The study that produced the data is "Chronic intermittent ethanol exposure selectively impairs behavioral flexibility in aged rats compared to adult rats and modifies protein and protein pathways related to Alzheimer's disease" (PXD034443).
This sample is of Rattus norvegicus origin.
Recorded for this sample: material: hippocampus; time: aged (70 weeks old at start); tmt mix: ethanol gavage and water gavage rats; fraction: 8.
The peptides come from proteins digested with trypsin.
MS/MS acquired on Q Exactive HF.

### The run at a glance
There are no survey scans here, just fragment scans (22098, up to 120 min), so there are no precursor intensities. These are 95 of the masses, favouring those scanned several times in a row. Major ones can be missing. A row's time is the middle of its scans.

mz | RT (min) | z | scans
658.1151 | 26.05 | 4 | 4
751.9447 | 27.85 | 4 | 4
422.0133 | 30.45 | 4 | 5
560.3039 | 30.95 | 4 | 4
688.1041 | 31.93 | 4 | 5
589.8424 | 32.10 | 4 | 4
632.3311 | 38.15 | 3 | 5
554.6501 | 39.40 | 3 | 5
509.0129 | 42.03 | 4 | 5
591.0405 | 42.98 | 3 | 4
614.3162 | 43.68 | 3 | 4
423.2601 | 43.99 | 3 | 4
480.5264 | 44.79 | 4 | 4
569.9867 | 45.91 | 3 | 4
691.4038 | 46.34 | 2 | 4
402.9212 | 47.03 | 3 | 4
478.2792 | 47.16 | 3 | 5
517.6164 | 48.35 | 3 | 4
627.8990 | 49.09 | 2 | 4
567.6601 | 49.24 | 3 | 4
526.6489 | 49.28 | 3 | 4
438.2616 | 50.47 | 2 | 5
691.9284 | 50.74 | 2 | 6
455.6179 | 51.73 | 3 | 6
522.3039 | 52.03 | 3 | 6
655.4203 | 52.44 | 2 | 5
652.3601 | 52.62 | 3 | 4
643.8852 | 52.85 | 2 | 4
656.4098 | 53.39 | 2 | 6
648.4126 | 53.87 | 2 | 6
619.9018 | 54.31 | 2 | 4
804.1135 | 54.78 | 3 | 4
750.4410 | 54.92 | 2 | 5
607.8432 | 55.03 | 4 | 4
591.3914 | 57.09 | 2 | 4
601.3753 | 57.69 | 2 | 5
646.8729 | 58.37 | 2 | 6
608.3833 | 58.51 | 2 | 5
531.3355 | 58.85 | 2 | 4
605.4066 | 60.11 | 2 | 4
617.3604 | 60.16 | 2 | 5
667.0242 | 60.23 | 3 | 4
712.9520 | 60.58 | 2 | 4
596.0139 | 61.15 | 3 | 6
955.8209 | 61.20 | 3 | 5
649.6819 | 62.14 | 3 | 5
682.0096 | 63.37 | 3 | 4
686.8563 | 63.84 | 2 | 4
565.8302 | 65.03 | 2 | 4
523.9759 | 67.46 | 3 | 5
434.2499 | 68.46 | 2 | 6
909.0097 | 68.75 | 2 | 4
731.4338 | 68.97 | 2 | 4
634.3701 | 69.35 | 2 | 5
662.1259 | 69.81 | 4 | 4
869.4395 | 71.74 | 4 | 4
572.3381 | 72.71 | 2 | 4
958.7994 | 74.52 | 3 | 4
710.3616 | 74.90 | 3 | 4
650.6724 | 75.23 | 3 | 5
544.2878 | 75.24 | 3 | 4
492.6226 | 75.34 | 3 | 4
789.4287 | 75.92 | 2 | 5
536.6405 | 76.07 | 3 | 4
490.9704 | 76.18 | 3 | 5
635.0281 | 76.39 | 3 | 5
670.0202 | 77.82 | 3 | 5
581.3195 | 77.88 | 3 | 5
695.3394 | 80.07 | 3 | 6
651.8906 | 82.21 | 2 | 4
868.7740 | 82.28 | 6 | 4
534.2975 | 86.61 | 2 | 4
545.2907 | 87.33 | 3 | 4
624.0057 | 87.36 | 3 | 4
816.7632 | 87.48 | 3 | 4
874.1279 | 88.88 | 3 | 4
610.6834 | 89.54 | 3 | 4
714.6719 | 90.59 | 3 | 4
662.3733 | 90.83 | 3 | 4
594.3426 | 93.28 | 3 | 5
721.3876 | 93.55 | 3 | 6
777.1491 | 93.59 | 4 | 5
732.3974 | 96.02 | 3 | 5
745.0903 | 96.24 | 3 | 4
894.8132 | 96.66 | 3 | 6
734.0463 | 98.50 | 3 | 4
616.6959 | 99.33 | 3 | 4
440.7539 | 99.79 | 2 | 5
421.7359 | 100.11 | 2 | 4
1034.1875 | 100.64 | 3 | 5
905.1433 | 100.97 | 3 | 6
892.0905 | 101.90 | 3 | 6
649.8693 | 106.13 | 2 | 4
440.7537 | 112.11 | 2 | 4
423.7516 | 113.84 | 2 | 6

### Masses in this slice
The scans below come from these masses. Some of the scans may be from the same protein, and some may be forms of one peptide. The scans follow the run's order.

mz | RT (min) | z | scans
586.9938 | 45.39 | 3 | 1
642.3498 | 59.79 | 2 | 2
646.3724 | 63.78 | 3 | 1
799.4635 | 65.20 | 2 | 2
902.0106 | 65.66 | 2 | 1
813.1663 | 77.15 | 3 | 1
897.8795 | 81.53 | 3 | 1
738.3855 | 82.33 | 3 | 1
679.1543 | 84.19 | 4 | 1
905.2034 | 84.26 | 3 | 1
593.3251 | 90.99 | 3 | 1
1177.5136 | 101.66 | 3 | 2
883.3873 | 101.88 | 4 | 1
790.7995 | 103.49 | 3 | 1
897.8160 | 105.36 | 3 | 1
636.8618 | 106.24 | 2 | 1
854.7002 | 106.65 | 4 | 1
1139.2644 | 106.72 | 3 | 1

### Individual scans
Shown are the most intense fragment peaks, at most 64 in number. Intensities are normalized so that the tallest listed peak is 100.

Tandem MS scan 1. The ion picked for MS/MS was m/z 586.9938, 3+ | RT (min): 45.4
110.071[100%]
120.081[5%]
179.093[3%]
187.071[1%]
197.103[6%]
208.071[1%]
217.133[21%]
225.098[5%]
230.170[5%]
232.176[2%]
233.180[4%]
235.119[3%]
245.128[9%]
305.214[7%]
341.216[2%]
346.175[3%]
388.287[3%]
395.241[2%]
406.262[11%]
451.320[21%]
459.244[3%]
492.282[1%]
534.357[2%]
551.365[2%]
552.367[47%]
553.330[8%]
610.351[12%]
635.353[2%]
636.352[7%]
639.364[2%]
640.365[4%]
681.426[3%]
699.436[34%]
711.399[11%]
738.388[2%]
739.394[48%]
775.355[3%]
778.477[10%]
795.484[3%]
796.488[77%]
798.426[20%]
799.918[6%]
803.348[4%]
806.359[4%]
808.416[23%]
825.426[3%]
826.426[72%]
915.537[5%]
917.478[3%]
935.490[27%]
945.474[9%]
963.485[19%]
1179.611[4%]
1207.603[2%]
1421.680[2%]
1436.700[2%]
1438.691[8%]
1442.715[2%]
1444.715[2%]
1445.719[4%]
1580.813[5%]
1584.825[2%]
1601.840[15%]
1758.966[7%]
Proposed sequence: [+304.2071]-TFGESHPFTK[+304.2071]
ID confidence: 0.99
Source protein: Leukotriene A-4 hydrolase (Lta4h, P30349)
Explained peaks: 110.07 imm. H; 120.08 imm. F; 187.07 internal GE; 197.10 internal SH-CO; 217.13 internal PF-CO; 225.10 internal SH; 235.12 internal HP; 245.13 internal PF; 305.21 whole tag; 341.22 y(3)-H2O++; 346.18 internal PFT; 406.26 b(1); 451.32 y(1); 534.36 y(2)-H2O; 552.37 y(2); 553.33 b(2); 610.35 b(3); 681.43 y(3)-H2O; 699.44 y(3); 711.40 a(4); 739.39 b(4); 778.48 y(4)-H2O; 796.49 y(4); 798.43 a(5); 808.42 b(5)-H2O; 826.43 b(5); 915.54 y(5)-H2O; 935.49 a(6); 945.47 b(6)-H2O; 963.49 b(6); 1179.61 a(8); 1207.60 b(8); 1758.97 prec

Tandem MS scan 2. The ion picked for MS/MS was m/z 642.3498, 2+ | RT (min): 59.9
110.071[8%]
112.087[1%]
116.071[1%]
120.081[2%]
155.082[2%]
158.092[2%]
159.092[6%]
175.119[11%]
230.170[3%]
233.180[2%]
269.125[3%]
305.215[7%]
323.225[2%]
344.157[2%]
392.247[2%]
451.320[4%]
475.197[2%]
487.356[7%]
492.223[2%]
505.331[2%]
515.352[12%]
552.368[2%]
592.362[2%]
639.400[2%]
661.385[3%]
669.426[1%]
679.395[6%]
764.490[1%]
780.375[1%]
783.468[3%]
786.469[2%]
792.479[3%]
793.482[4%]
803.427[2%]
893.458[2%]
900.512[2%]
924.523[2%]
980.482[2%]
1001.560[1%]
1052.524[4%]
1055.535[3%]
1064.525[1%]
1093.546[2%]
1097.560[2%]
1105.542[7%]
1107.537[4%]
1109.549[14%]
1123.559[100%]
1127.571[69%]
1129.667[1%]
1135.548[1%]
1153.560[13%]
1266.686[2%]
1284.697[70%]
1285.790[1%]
Proposed sequence: [+304.2071]-SLSSLMGER
ID confidence: 0.90
Source protein: Proton myo-inositol cotransporter (Slc2a13, Q921A2)
Explained peaks: 112.09 imm. R-NH3; 158.09 y(1)-NH3; 175.12 y(1); 305.22 whole tag; 344.16 y(3)-NH3; 392.25 b(1); 475.20 y(4)-NH3; 492.22 y(4); 505.33 b(2); 592.36 b(3); 661.39 b(4)-H2O; 679.40 b(4); 792.48 b(5)

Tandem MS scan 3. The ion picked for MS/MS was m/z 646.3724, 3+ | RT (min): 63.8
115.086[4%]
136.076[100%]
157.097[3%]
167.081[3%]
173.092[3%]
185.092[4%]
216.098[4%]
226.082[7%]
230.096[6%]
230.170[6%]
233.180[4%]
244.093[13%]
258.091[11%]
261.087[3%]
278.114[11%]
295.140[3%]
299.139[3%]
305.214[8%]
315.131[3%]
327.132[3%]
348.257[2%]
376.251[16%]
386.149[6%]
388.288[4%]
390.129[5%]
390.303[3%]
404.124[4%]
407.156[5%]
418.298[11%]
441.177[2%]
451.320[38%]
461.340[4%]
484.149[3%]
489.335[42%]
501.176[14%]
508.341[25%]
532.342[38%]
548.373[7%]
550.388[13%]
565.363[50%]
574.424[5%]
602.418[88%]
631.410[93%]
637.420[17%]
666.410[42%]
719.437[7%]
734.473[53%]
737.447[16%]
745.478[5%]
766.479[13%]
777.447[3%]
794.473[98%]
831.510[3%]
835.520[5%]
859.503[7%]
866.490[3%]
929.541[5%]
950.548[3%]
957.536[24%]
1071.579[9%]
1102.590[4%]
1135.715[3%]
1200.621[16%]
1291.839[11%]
Proposed sequence: [+304.2071]-AILPC[+57.0215]QDTPSVK[+304.2071]
ID confidence: 0.99
Source protein: Leukotriene A-4 hydrolase (Lta4h, P30349)
Explained peaks: 305.21 whole tag; 348.26 a(1); 376.25 b(1); 386.15 internal PC[+57.0215]Q; 404.12 internal C[+57.0215]QD; 451.32 y(1); 461.34 a(2); 489.34 b(2); 501.18 internal PC[+57.0215]QD; 550.39 y(2); 574.42 a(3); 602.42 b(3); 637.42 y(3); 734.47 y(4); 831.51 a(5); 835.52 y(5); 859.50 b(5); 950.55 y(6); 1102.59 b(7)
Apparently also in the isolation window: [+304.2071]-INVYYNEATGGK[+304.2071], charge 3, m/z 646.36; its peaks: 508.34 y(2); 532.34 b(2); 565.36 y(3); 631.41 b(3); 666.41 y(4); 737.45 y(5); 794.47 b(4); 866.49 y(6); 957.54 b(5); 1071.58 b(6); 1200.62 b(7)

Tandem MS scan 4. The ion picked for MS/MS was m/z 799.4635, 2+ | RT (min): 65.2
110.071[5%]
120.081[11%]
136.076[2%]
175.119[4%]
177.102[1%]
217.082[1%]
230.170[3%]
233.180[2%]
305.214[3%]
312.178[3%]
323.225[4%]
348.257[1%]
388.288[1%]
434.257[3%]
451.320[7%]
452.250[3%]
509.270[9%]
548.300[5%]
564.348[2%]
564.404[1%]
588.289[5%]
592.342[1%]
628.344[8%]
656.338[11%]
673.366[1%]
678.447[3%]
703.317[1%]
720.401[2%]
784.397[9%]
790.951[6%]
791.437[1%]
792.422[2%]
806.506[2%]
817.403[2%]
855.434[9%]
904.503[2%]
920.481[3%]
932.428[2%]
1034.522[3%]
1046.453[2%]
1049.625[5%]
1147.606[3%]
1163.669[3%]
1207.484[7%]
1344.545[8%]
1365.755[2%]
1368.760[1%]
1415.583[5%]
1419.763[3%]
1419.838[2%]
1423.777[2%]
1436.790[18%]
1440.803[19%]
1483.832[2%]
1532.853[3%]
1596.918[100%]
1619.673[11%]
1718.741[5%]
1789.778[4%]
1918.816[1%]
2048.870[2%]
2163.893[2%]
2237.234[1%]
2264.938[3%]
Proposed sequence: [+304.2071]-ENPFQNLK[+304.2071]
ID confidence: 0.90
Source protein: TP53-binding protein 1 (Tp53bp1, F1M842)
Explained peaks: 120.08 imm. F; 305.21 whole tag; 434.26 b(1); 451.32 y(1); 548.30 b(2); 564.40 y(2); 678.45 y(3); 790.95 prec-NH3++; 792.42 b(4); 806.51 y(4); 920.48 b(5); 1034.52 b(6); 1147.61 b(7)

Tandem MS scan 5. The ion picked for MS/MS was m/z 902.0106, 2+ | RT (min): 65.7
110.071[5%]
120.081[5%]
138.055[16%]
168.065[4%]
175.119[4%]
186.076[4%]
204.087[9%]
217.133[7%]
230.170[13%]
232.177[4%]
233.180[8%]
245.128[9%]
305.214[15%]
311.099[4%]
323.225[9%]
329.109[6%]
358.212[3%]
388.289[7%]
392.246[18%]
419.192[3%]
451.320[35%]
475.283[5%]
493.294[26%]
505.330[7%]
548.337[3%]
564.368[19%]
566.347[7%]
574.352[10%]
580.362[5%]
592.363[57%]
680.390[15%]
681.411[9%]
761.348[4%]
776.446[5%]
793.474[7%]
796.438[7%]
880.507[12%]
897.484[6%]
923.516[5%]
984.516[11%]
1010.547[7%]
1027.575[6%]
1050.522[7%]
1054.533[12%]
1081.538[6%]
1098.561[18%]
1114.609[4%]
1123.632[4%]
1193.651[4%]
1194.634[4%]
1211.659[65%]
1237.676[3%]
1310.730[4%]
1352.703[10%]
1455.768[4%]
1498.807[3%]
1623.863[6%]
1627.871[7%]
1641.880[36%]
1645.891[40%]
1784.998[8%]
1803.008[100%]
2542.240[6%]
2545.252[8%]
Proposed sequence: [+304.2071]-STVPSFSINDK[+304.2071]
ID confidence: 0.99
Source protein: Bardet-Biedl syndrome 7 protein homolog (Bbs7, Q66H90)
Explained peaks: 120.08 imm. F; 305.21 whole tag; 392.25 b(1); 419.19 internal PSFS; 451.32 y(1); 475.28 b(2)-H2O; 493.29 b(2); 548.34 y(2)-H2O; 564.37 a(3); 566.35 y(2); 574.35 b(3)-H2O; 592.36 b(3); 680.39 y(3); 776.45 b(5); 793.47 y(4); 880.51 y(5); 923.52 b(6); 1010.55 b(7); 1027.58 y(6); 1114.61 y(7); 1123.63 b(8); 1193.65 y(8)-H2O; 1194.63 y(8)-NH3; 1211.66 y(8); 1237.68 b(9); 1310.73 y(9); 1352.70 b(10); 1803.01 prec

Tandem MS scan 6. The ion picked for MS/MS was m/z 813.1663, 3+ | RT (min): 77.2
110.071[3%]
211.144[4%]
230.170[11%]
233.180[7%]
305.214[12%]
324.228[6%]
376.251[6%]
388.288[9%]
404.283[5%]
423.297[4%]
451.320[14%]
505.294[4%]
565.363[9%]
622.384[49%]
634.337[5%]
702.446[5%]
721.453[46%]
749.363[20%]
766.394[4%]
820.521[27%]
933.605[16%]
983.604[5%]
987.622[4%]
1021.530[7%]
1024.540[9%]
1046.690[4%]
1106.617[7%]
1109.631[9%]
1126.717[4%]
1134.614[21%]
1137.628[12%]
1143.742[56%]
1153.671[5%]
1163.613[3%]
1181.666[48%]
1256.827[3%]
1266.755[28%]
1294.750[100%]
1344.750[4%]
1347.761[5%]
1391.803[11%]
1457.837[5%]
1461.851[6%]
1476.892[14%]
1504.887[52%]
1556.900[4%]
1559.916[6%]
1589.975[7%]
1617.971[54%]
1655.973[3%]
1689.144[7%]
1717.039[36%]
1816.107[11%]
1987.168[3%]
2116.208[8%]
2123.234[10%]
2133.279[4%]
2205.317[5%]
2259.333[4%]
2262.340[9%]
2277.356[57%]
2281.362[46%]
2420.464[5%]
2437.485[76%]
Proposed sequence: [+304.2071]-AEEDK[+304.2071]IPLLVVGNK[+304.2071]
ID confidence: 0.99
Source protein: Ras-related protein Ral-B (Ralb, P36860)
Explained peaks: 211.14 internal IP; 305.21 whole tag; 324.23 internal IPL; 376.25 b(1); 423.30 internal PLLV; 451.32 y(1); 505.29 b(2); 565.36 y(2); 622.38 y(3); 634.34 b(3); 721.45 y(4); 749.36 b(4); 820.52 y(5); 933.61 y(6); 1046.69 y(7); 1126.72 y(8)-NH3; 1143.74 y(8); 1153.67 a(5); 1181.67 b(5); 1256.83 y(9); 1266.76 a(6); 1294.75 b(6); 1391.80 b(7); 1476.89 a(8); 1504.89 b(8); 1589.98 a(9); 1617.97 b(9); 1717.04 b(10); 1816.11 b(11); 1987.17 b(13); 2437.49 prec

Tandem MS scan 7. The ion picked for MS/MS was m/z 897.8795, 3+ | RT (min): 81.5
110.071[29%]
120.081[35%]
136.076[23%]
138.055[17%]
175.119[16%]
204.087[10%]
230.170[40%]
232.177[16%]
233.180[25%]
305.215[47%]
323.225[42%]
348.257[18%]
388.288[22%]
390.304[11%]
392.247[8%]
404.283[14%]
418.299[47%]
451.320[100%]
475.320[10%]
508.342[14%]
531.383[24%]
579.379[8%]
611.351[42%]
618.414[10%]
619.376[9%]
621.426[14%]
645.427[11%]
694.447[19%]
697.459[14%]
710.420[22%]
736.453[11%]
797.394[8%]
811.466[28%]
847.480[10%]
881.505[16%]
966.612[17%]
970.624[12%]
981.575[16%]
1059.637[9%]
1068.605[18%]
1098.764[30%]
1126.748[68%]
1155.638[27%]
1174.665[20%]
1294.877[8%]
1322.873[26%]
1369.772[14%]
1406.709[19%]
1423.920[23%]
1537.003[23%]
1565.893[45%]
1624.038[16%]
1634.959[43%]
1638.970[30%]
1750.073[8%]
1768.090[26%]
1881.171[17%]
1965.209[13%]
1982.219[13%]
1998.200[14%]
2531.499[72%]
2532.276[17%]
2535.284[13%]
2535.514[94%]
Proposed sequence: [+304.2071]-LLYK[+304.2071]PVTLSSGLTVC[+57.0215]K[+304.2071]
ID confidence: 0.99
Source protein: LON peptidase N-terminal domain and ring finger 2 (Lonrf2, D3ZX48)
Explained peaks: 136.08 imm. Y; 305.22 whole tag; 390.30 a(1); 418.30 b(1); 451.32 y(1); 531.38 b(2); 611.35 y(2); 694.45 b(3); 710.42 y(3); 811.47 y(4); 981.58 y(6); 1068.61 y(7); 1126.75 b(4); 1155.64 y(8); 1294.88 a(6); 1322.87 b(6); 1369.77 y(10); 1423.92 b(7); 1537.00 b(8); 1565.89 y(12); 1624.04 b(9); 1750.07 b(11)-H2O; 1768.09 b(11); 1881.17 b(12); 1965.21 b(13)-NH3; 1982.22 b(13); 1998.20 y(13)

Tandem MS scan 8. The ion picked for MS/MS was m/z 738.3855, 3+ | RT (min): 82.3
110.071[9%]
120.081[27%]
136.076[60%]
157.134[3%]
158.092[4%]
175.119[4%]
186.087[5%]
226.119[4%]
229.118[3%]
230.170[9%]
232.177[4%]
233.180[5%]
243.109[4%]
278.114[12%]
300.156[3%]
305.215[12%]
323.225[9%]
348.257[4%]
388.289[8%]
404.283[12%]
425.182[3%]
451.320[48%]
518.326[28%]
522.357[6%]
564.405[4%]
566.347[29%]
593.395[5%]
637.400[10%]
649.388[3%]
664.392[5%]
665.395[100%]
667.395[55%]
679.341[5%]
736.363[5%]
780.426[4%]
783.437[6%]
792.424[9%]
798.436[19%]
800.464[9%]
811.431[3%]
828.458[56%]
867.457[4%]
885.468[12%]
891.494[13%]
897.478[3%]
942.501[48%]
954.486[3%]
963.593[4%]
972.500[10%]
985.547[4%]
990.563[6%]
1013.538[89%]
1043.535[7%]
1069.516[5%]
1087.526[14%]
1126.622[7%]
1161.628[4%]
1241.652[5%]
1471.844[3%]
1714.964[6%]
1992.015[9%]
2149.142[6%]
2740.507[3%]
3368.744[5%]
Proposed sequence: [+304.2071]-VNFYNALDSSMTDK[+304.2071]
ID confidence: 0.99
Source protein: Bridge-like lipid transfer protein family member 1 (Bltp1, F1LVK0)
Explained peaks: 120.08 imm. F; 136.08 imm. Y; 158.09 internal NA-CO; 186.09 internal NA; 229.12 internal LD; 278.11 internal YN; 300.16 internal ALD; 305.22 whole tag; 404.28 b(1); 425.18 internal NFY; 451.32 y(1); 518.33 b(2); 566.35 y(2); 637.40 a(3); 649.39 y(3)-H2O; 665.40 b(3); 667.40 y(3); 780.43 y(4)-H2O; 798.44 y(4); 800.46 a(4); 811.43 b(4)-NH3; 828.46 b(4); 867.46 y(5)-H2O; 885.47 y(5); 942.50 b(5); 954.49 y(6)-H2O; 972.50 y(6); 985.55 a(6); 1013.54 b(6); 1069.52 y(7)-H2O; 1087.53 y(7); 1126.62 b(7); 1241.65 b(8)

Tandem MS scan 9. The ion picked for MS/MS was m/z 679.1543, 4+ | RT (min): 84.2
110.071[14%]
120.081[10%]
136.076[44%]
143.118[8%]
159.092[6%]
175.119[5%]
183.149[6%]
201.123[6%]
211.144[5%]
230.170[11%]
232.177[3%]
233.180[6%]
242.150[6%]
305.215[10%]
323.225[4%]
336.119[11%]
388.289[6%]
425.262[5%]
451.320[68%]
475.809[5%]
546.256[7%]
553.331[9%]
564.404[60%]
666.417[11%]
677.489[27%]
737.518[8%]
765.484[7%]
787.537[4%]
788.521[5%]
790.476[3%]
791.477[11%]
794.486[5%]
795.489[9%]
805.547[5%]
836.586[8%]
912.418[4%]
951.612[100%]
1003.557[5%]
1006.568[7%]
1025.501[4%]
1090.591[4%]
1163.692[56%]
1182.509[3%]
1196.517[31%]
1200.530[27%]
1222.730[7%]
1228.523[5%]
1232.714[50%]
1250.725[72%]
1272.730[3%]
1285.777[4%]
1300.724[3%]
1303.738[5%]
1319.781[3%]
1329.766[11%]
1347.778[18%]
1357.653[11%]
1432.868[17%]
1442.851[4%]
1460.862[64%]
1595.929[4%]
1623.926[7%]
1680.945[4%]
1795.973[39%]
Proposed sequence: [+304.2071]-K[+304.2071]VDPDSPLYGDLQLLK[+304.2071]
ID confidence: 0.99
Source protein: Ubiquitin-conjugating enzyme E2 Q2 (Ube2q2l, A6JZZ5)
Explained peaks: 136.08 imm. Y; 183.15 internal PL-CO; 211.14 internal PL; 242.15 internal LQ; 305.22 whole tag; 336.12 internal YGD; 451.32 y(1); 546.26 internal PLYGD; 564.40 y(2); 677.49 y(3); 737.52 b(1); 787.54 y(4)-H2O; 788.52 y(4)-NH3; 805.55 y(4); 836.59 b(2); 951.61 b(3); 1163.69 b(5); 1222.73 a(6); 1232.71 b(6)-H2O; 1250.73 b(6); 1319.78 a(7); 1329.77 b(7)-H2O; 1347.78 b(7); 1432.87 a(8); 1442.85 b(8)-H2O; 1460.86 b(8); 1595.93 a(9); 1623.93 b(9); 1680.95 b(10); 1795.97 b(11)

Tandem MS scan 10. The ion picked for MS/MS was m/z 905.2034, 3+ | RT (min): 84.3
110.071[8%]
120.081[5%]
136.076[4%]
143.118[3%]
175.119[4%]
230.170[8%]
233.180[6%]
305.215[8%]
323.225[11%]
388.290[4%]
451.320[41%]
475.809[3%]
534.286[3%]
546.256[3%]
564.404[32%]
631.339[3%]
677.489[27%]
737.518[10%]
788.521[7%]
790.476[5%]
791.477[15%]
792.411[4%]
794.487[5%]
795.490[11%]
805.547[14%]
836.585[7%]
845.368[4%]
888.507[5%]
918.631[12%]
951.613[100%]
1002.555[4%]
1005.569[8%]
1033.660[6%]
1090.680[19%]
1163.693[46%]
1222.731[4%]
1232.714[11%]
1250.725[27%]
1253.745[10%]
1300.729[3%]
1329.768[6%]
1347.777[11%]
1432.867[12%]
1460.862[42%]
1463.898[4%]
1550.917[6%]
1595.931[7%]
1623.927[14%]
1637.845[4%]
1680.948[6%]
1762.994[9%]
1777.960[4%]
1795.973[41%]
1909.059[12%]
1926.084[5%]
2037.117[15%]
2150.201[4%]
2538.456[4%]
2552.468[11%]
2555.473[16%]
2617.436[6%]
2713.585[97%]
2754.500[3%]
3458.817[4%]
The same neutral mass as scan 9, in a different charge state and at about the same time. Recurring here: that scan's b(8), b(9), b(10), b(11), y(1), y(2), y(3) and y(4).
Proposed sequence: [+304.2071]-K[+304.2071]VDPDSPLYGDLQLLK[+304.2071]
ID confidence: 0.99
Source protein: Ubiquitin-conjugating enzyme E2 Q2 (Ube2q2l, A6JZZ5)
Explained peaks: 136.08 imm. Y; 305.22 whole tag; 451.32 y(1); 546.26 internal PLYGD; 564.40 y(2); 677.49 y(3); 737.52 b(1); 788.52 y(4)-NH3; 805.55 y(4); 836.59 b(2); 918.63 y(5); 951.61 b(3); 1033.66 y(6); 1090.68 y(7); 1163.69 b(5); 1222.73 a(6); 1232.71 b(6)-H2O; 1250.73 b(6); 1253.75 y(8); 1329.77 b(7)-H2O; 1347.78 b(7); 1432.87 a(8); 1460.86 b(8); 1550.92 y(11); 1595.93 a(9); 1623.93 b(9); 1680.95 b(10); 1762.99 y(13); 1777.96 b(11)-H2O; 1795.97 b(11); 1909.06 b(12); 2037.12 b(13); 2150.20 b(14); 2713.59 prec

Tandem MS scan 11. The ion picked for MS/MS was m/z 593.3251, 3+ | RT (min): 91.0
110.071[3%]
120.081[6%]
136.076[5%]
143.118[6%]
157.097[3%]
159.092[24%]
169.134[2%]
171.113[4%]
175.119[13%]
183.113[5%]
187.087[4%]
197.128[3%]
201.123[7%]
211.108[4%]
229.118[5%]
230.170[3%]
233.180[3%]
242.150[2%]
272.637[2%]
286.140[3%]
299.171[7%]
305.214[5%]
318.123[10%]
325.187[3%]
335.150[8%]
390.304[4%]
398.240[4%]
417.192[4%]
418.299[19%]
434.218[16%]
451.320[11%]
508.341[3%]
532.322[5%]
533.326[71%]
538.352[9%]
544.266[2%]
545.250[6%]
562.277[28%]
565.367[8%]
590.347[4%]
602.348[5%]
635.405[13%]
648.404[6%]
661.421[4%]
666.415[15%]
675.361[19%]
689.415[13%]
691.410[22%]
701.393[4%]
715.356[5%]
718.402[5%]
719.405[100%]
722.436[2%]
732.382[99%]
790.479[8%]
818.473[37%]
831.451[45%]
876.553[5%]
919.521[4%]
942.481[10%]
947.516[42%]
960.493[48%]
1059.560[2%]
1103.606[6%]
Proposed sequence: [+304.2071]-LDWVEVGLQVC[+57.0215]R
ID confidence: 0.99
Source protein: Pre-mRNA-processing-splicing factor 8 (Prpf8, G3V6H2)
Explained peaks: 143.12 internal GL-CO; 157.10 internal VG; 159.09 imm. W; 171.11 internal GL; 175.12 y(1); 201.12 internal VE-CO; 211.11 internal VE-H2O; 229.12 internal VE; 242.15 internal LQ; 286.14 internal EVG; 299.17 internal GLQ; 305.21 whole tag; 318.12 y(2)-NH3; 335.15 y(2); 390.30 a(1); 398.24 internal VGLQ; 417.19 y(3)-NH3; 418.30 b(1); 434.22 y(3); 533.33 b(2); 544.27 y(4)-H2O; 545.25 y(4)-NH3; 562.28 y(4); 675.36 y(5); 691.41 a(3); 701.39 b(3)-H2O; 715.36 y(6)-NH3; 719.41 b(3); 732.38 y(6); 790.48 a(4); 818.47 b(4); 831.45 y(7); 919.52 a(5); 942.48 y(8)-H2O; 947.52 b(5); 960.49 y(8); 1059.56 y(9); 1103.61 b(7)

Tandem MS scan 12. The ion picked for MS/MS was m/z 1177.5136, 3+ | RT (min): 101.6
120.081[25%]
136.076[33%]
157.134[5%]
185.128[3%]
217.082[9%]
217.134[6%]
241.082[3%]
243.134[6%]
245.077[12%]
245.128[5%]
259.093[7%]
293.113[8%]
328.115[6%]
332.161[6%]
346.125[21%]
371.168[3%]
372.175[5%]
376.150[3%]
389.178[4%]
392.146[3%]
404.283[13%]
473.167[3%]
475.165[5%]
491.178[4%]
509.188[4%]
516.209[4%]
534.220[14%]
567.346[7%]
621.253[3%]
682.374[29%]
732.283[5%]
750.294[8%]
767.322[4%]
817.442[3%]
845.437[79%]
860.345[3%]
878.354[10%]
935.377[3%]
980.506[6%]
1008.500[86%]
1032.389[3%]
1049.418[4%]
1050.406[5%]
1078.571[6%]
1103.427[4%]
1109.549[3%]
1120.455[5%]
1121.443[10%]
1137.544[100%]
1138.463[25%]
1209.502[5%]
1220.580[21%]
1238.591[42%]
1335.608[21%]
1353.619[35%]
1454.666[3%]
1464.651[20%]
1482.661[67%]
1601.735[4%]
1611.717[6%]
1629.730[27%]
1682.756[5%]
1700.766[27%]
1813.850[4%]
Proposed sequence: [+304.2071]-VYDYYETDEFAIEEYSAPFSSDSEQGNA
ID confidence: 0.99
Source protein: Alpha-1-macroglobulin (A1m, Q63041)
Explained peaks: 120.08 imm. F; 136.08 imm. Y; 157.13 internal AI-CO; 185.13 internal AI; 217.08 internal TD; 217.13 internal PF-CO; 241.08 internal EE-H2O; 243.13 internal IE; 245.08 internal DE; 245.13 internal PF; 259.09 internal EE; 293.11 internal YE; 328.12 internal ETD-H2O; 332.16 internal PFS; 346.13 internal ETD; 371.17 y(4)-H2O; 372.18 internal IEE; 389.18 y(4); 392.15 internal DEF; 404.28 b(1); 475.17 internal ETDE; 509.19 internal YETD; 534.22 internal PFSSD; 567.35 b(2); 621.25 internal PFSSDS; 682.37 b(3); 817.44 a(4); 845.44 b(4); 980.51 a(5); 1008.50 b(5); 1109.55 a(6); 1120.46 y(11)-H2O; 1121.44 y(11)-NH3; 1137.54 b(6); 1138.46 y(11); 1209.50 y(12); 1220.58 b(7)-H2O; 1238.59 b(7); 1335.61 b(8)-H2O; 1353.62 b(8); 1454.67 a(9); 1464.65 b(9)-H2O; 1482.66 b(9); 1601.74 a(10); 1611.72 b(10)-H2O; 1629.73 b(10); 1682.76 b(11)-H2O; 1700.77 b(11); 1813.85 b(12)

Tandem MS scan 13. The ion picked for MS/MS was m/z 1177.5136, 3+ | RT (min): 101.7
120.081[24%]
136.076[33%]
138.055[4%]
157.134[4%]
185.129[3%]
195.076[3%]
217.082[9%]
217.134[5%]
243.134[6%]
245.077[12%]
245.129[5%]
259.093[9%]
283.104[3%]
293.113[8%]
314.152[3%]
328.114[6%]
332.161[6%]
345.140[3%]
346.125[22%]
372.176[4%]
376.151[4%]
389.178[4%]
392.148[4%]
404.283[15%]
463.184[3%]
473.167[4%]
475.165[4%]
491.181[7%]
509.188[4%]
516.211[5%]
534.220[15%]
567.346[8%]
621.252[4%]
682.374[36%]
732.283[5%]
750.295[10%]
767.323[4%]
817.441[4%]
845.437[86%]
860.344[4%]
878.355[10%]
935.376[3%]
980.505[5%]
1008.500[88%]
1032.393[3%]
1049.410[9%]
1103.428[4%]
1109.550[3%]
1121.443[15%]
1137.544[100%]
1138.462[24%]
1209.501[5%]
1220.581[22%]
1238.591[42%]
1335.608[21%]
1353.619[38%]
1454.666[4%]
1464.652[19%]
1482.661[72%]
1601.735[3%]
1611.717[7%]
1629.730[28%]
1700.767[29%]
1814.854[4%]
The same precursor as scan 12 and at about the same time. The peaks in common include that scan's b(7), b(8), b(9), b(10), b(11), y(4), y(11) and y(12).
Proposed sequence: [+304.2071]-VYDYYETDEFAIEEYSAPFSSDSEQGNA
ID confidence: 0.99
Source protein: Alpha-1-macroglobulin (A1m, Q63041)
Explained peaks: 120.08 imm. F; 136.08 imm. Y; 157.13 internal AI-CO; 185.13 internal AI; 217.08 internal TD; 217.13 internal PF-CO; 243.13 internal IE; 245.08 internal DE; 245.13 internal PF; 259.09 internal EE; 293.11 internal YE; 314.15 internal PFS-H2O; 328.11 internal ETD-H2O; 332.16 internal PFS; 345.14 internal SEQ; 346.13 internal ETD; 372.18 internal IEE; 389.18 y(4); 392.15 internal DEF; 404.28 b(1); 463.18 internal DEFA; 475.17 internal ETDE; 509.19 internal YETD; 534.22 internal PFSSD; 567.35 b(2); 621.25 internal PFSSDS; 682.37 b(3); 817.44 a(4); 845.44 b(4); 980.51 a(5); 1008.50 b(5); 1109.55 a(6); 1121.44 y(11)-NH3; 1137.54 b(6); 1138.46 y(11); 1209.50 y(12); 1220.58 b(7)-H2O; 1238.59 b(7); 1335.61 b(8)-H2O; 1353.62 b(8); 1454.67 a(9); 1464.65 b(9)-H2O; 1482.66 b(9); 1601.74 a(10); 1611.72 b(10)-H2O; 1629.73 b(10); 1700.77 b(11)

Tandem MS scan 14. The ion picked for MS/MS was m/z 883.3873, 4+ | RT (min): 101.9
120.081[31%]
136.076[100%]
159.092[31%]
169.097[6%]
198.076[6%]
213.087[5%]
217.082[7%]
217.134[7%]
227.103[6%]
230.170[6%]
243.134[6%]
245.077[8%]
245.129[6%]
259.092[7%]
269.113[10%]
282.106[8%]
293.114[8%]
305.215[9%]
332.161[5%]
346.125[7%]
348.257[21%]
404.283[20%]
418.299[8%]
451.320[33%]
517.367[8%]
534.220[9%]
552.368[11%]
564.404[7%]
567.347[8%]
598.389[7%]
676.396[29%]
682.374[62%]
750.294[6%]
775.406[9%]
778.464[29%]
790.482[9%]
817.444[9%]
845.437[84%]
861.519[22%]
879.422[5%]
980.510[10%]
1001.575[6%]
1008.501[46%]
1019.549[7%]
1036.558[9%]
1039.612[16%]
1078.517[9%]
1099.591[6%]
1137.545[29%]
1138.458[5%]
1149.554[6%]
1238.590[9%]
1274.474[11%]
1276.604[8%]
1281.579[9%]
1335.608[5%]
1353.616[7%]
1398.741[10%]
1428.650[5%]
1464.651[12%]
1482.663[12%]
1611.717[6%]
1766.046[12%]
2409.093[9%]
The same neutral mass as scan 12, in a different charge state and at about the same time. Recurring here: scan 12's b(3), b(4), b(5), b(6), b(7), b(8), b(9) and y(11).
Proposed sequence: [+304.2071]-VYDYYETDEFAIEEYSAPFSSDSEQGNA
ID confidence: 0.90
Source protein: Alpha-1-macroglobulin (A1m, Q63041)
Explained peaks: 120.08 imm. F; 136.08 imm. Y; 169.10 internal AP; 217.08 internal TD; 217.13 internal PF-CO; 243.13 internal IE; 245.08 internal DE; 245.13 internal PF; 259.09 internal EE; 293.11 internal YE; 305.22 whole tag; 332.16 internal PFS; 346.13 internal ETD; 404.28 b(1); 534.22 internal PFSSD; 567.35 b(2); 682.37 b(3); 817.44 a(4); 845.44 b(4); 980.51 a(5); 1008.50 b(5); 1137.55 b(6); 1138.46 y(11); 1238.59 b(7); 1335.61 b(8)-H2O; 1353.62 b(8); 1464.65 b(9)-H2O; 1482.66 b(9); 1611.72 b(10)-H2O

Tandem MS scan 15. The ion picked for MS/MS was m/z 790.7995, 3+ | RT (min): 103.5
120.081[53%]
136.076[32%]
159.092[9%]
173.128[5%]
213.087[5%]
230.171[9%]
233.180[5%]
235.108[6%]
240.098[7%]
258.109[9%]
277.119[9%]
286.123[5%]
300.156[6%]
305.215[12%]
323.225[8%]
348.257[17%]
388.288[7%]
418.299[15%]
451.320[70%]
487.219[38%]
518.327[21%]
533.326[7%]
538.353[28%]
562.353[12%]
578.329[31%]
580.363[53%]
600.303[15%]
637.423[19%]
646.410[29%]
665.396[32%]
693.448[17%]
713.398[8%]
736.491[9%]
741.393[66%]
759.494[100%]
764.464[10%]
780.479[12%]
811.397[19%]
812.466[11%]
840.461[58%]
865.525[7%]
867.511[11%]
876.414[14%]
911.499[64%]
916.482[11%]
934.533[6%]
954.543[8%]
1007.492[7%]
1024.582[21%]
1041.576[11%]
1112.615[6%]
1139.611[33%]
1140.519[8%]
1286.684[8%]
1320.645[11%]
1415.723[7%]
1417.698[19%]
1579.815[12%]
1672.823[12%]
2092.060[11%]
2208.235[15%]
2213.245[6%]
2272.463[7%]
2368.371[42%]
Proposed sequence: [+304.2071]-EVLIPPYELFEVVSK[+304.2071]
ID confidence: 0.99
Source protein: NAD(P)(+)--arginine ADP-ribosyltransferase (Art4, F1MA10)
Explained peaks: 120.08 imm. F; 136.08 imm. Y; 305.22 whole tag; 451.32 y(1); 487.22 internal PPYE; 533.33 b(2); 538.35 y(2); 600.30 internal PPYEL; 637.42 y(3); 646.41 b(3); 736.49 y(4); 759.49 b(4); 865.53 y(5)
Apparently also in the isolation window: [+304.2071]-LC[+57.0215]YVALDFEQEMATAASSSSLEK[+304.2071], charge 4, m/z 790.40; its peaks: 578.33 b(2); 580.36 y(2); 693.45 y(3); 741.39 b(3); 780.48 y(4); 840.46 b(4); 867.51 y(5); 911.50 b(5); 954.54 y(6); 1024.58 b(6); 1041.58 y(7); 1112.62 y(8); 1139.61 b(7); 1286.68 b(8); 1415.72 b(9); 1672.82 b(11)

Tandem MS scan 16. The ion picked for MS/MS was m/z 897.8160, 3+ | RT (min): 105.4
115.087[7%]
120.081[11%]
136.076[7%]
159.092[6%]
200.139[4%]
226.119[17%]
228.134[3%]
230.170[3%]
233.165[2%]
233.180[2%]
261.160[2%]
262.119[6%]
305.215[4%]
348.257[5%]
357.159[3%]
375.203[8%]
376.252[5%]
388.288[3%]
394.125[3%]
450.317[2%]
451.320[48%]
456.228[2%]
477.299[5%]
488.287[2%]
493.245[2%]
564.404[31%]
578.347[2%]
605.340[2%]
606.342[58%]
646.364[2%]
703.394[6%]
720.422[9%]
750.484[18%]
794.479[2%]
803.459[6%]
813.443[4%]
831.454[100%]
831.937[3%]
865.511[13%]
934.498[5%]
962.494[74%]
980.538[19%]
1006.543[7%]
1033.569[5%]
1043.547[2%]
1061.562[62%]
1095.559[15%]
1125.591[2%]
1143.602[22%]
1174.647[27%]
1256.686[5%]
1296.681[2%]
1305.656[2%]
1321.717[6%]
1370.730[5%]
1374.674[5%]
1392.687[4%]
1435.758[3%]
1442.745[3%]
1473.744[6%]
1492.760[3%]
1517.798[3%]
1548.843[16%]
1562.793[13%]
Proposed sequence: [+304.2071]-ATEPQMVLFNLYDDWLK[+304.2071]
ID confidence: 0.99
Source protein: Pre-mRNA-processing-splicing factor 8 (Prpf8, G3V6H2)
Explained peaks: 120.08 imm. F; 136.08 imm. Y; 159.09 imm. W; 200.14 internal NL-CO; 226.12 internal PQ; 228.13 internal NL; 233.17 internal LF-CO; 261.16 internal LF; 262.12 internal FN; 305.22 whole tag; 348.26 a(1); 357.16 internal PQM; 375.20 internal LFN; 376.25 b(1); 394.13 internal YDD; 451.32 y(1); 456.23 internal PQMV; 477.30 b(2); 488.29 internal LFNL; 564.40 y(2); 578.35 a(3); 606.34 b(3); 703.39 b(4); 750.48 y(3); 803.46 a(5); 813.44 b(5)-H2O; 831.45 b(5); 865.51 y(4); 934.50 a(6); 962.49 b(6); 980.54 y(5); 1033.57 a(7); 1043.55 y(14)++; 1061.56 b(7); 1125.59 y(6)-H2O; 1143.60 y(6); 1174.65 b(8); 1256.69 y(7); 1321.72 b(9); 1370.73 y(8); 1435.76 b(10); 1517.80 y(9); 1548.84 b(11)

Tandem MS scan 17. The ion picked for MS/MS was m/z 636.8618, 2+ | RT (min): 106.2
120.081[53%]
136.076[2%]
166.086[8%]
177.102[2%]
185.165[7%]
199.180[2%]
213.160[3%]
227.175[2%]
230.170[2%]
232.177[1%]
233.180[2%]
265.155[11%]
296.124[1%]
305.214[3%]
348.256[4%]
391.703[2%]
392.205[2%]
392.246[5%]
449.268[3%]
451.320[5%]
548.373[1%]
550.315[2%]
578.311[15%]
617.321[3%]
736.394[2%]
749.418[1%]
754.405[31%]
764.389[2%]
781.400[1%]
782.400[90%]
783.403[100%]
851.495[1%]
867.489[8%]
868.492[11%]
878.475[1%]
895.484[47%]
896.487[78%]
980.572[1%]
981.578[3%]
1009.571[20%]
Proposed sequence: [+304.2071]-SGEGFLLVF
ID confidence: 0.99
Source protein: Ras-related protein Ral-B (Ralb, P36860)
Explained peaks: 120.08 imm. F; 166.09 y(1); 185.17 internal LV-CO; 199.18 internal LL-CO; 213.16 internal LV; 227.18 internal LL; 265.16 y(2); 305.21 whole tag; 392.25 b(1); 449.27 b(2); 550.32 a(3); 578.31 b(3); 617.32 b(4)-H2O; 754.41 a(5); 764.39 b(5)-H2O; 782.40 b(5); 867.49 a(6); 895.48 b(6)

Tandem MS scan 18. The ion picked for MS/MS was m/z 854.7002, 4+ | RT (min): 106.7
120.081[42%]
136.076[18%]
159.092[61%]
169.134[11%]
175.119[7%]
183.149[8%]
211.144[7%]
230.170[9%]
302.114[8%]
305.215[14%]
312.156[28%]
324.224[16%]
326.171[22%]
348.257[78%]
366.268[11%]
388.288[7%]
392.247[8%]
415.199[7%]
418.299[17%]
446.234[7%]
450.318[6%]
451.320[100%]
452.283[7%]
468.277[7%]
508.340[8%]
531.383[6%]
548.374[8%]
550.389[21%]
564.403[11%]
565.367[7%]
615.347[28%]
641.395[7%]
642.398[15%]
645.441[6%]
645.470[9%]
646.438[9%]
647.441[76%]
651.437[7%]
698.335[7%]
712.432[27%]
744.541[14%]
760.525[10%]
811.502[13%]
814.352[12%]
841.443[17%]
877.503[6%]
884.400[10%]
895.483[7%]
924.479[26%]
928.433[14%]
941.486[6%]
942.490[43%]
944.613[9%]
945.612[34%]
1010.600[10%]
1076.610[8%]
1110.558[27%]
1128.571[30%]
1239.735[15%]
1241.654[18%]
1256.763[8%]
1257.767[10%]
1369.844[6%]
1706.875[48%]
Proposed sequence: [+304.2071]-YFPETWIWDMVPLDLSGDGELPVK[+304.2071]
ID confidence: 0.90
Source protein: Alpha-1-macroglobulin (A1m, Q63041)
Explained peaks: 120.08 imm. F; 136.08 imm. Y; 159.09 imm. W; 183.15 internal PL-CO; 211.14 internal PL; 302.11 internal WD; 305.22 whole tag; 324.22 y(3)++; 326.17 internal PLD; 415.20 internal IWD; 451.32 y(1); 468.28 b(1); 550.39 y(2); 615.35 b(2); 647.44 y(3); 760.53 y(4); 841.44 b(4); 924.48 b(5)-H2O; 942.49 b(5); 1110.56 b(6)-H2O; 1128.57 b(6); 1241.65 b(7)

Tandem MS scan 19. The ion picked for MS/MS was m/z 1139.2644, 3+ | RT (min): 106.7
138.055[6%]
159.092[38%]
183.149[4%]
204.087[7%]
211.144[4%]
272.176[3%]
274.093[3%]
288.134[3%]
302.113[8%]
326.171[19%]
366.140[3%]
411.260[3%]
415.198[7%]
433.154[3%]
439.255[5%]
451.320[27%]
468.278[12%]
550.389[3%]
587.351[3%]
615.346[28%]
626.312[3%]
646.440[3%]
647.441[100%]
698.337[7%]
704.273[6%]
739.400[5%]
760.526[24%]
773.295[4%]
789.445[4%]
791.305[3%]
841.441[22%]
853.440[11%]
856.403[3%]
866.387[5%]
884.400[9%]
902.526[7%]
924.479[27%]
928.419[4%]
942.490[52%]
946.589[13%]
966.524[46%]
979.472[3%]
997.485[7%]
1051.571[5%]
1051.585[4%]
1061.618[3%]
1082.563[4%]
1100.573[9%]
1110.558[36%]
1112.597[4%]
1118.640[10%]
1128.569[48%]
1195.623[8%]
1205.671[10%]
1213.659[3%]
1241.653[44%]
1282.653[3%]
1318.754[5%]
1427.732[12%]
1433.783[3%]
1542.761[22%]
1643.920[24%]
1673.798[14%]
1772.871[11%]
The same neutral mass as scan 18, in a different charge state and at about the same time. Shared peaks include scan 18's b(4), b(5), b(6), b(7), y(1), y(2), y(3) and y(4).
Proposed sequence: [+304.2071]-YFPETWIWDMVPLDLSGDGELPVK[+304.2071]
ID confidence: 0.99
Source protein: Alpha-1-macroglobulin (A1m, Q63041)
Explained peaks: 159.09 imm. W; 183.15 internal PL-CO; 211.14 internal PL; 288.13 internal TW; 302.11 internal WD; 326.17 internal PLD; 415.20 internal IWD; 433.15 internal WDM; 439.26 internal PLDL; 451.32 y(1); 468.28 b(1); 550.39 y(2); 587.35 a(2); 615.35 b(2); 647.44 y(3); 760.53 y(4); 841.44 b(4); 924.48 b(5)-H2O; 942.49 b(5); 946.59 y(6); 1061.62 y(7); 1100.57 a(6); 1110.56 b(6)-H2O; 1118.64 y(8); 1128.57 b(6); 1205.67 y(9); 1213.66 a(7); 1241.65 b(7); 1318.75 y(10); 1427.73 b(8); 1433.78 y(11); 1542.76 b(9); 1643.92 y(13); 1673.80 b(10); 1772.87 b(11)

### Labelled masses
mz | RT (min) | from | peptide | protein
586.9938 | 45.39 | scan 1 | [+304.2071]-TFGESHPFTK[+304.2071] | Lta4h
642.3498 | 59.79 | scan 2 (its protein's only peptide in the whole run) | [+304.2071]-SLSSLMGER | Slc2a13 (rests on one peptide)
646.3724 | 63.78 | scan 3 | [+304.2071]-AILPC[+57.0215]QDTPSVK[+304.2071] | Lta4h
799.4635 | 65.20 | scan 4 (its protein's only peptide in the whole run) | [+304.2071]-ENPFQNLK[+304.2071] | Tp53bp1 (rests on one peptide)
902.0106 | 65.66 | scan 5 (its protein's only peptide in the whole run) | [+304.2071]-STVPSFSINDK[+304.2071] | Bbs7 (rests on one peptide)
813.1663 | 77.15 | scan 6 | [+304.2071]-AEEDK[+304.2071]IPLLVVGNK[+304.2071] | Ralb
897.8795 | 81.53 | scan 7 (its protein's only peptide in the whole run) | [+304.2071]-LLYK[+304.2071]PVTLSSGLTVC[+57.0215]K[+304.2071] | Lonrf2 (rests on one peptide)
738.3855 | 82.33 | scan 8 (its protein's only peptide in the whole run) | [+304.2071]-VNFYNALDSSMTDK[+304.2071] | Bltp1 (rests on one peptide)
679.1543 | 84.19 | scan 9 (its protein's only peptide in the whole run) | [+304.2071]-K[+304.2071]VDPDSPLYGDLQLLK[+304.2071] | Ube2q2l (rests on one peptide)
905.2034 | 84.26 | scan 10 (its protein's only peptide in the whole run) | [+304.2071]-K[+304.2071]VDPDSPLYGDLQLLK[+304.2071] | Ube2q2l (rests on one peptide)
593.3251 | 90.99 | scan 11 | [+304.2071]-LDWVEVGLQVC[+57.0215]R | Prpf8
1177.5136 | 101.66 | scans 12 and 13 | [+304.2071]-VYDYYETDEFAIEEYSAPFSSDSEQGNA | A1m
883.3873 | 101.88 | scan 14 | [+304.2071]-VYDYYETDEFAIEEYSAPFSSDSEQGNA | A1m
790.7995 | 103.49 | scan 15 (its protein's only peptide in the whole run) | [+304.2071]-EVLIPPYELFEVVSK[+304.2071] | Art4 (rests on one peptide)
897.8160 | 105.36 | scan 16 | [+304.2071]-ATEPQMVLFNLYDDWLK[+304.2071] | Prpf8
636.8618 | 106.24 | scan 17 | [+304.2071]-SGEGFLLVF | Ralb
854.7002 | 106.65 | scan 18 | [+304.2071]-YFPETWIWDMVPLDLSGDGELPVK[+304.2071] | A1m
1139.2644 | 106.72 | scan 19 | [+304.2071]-YFPETWIWDMVPLDLSGDGELPVK[+304.2071] | A1m

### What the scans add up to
- Scans 1 and 3: 2 peptides of Leukotriene A-4 hydrolase (Lta4h, P30349). These scans cover residues 143-154 and 356-365 of its 611 residues.
- Scans 6 and 17: 2 peptides of Ras-related protein Ral-B (Ralb, P36860). These scans cover residues 85-93 and 116-129 of its 206 residues.
- Scans 11 and 16: 2 peptides of Pre-mRNA-processing-splicing factor 8 (Prpf8, G3V6H2). These scans cover residues 487-498 and 1909-1925 of its 2335 residues.
- Scans 12, 13, 14, 18 and 19: 2 peptides of Alpha-1-macroglobulin (A1m, Q63041). These scans cover residues 748-771 and 1473-1500 of its 1500 residues.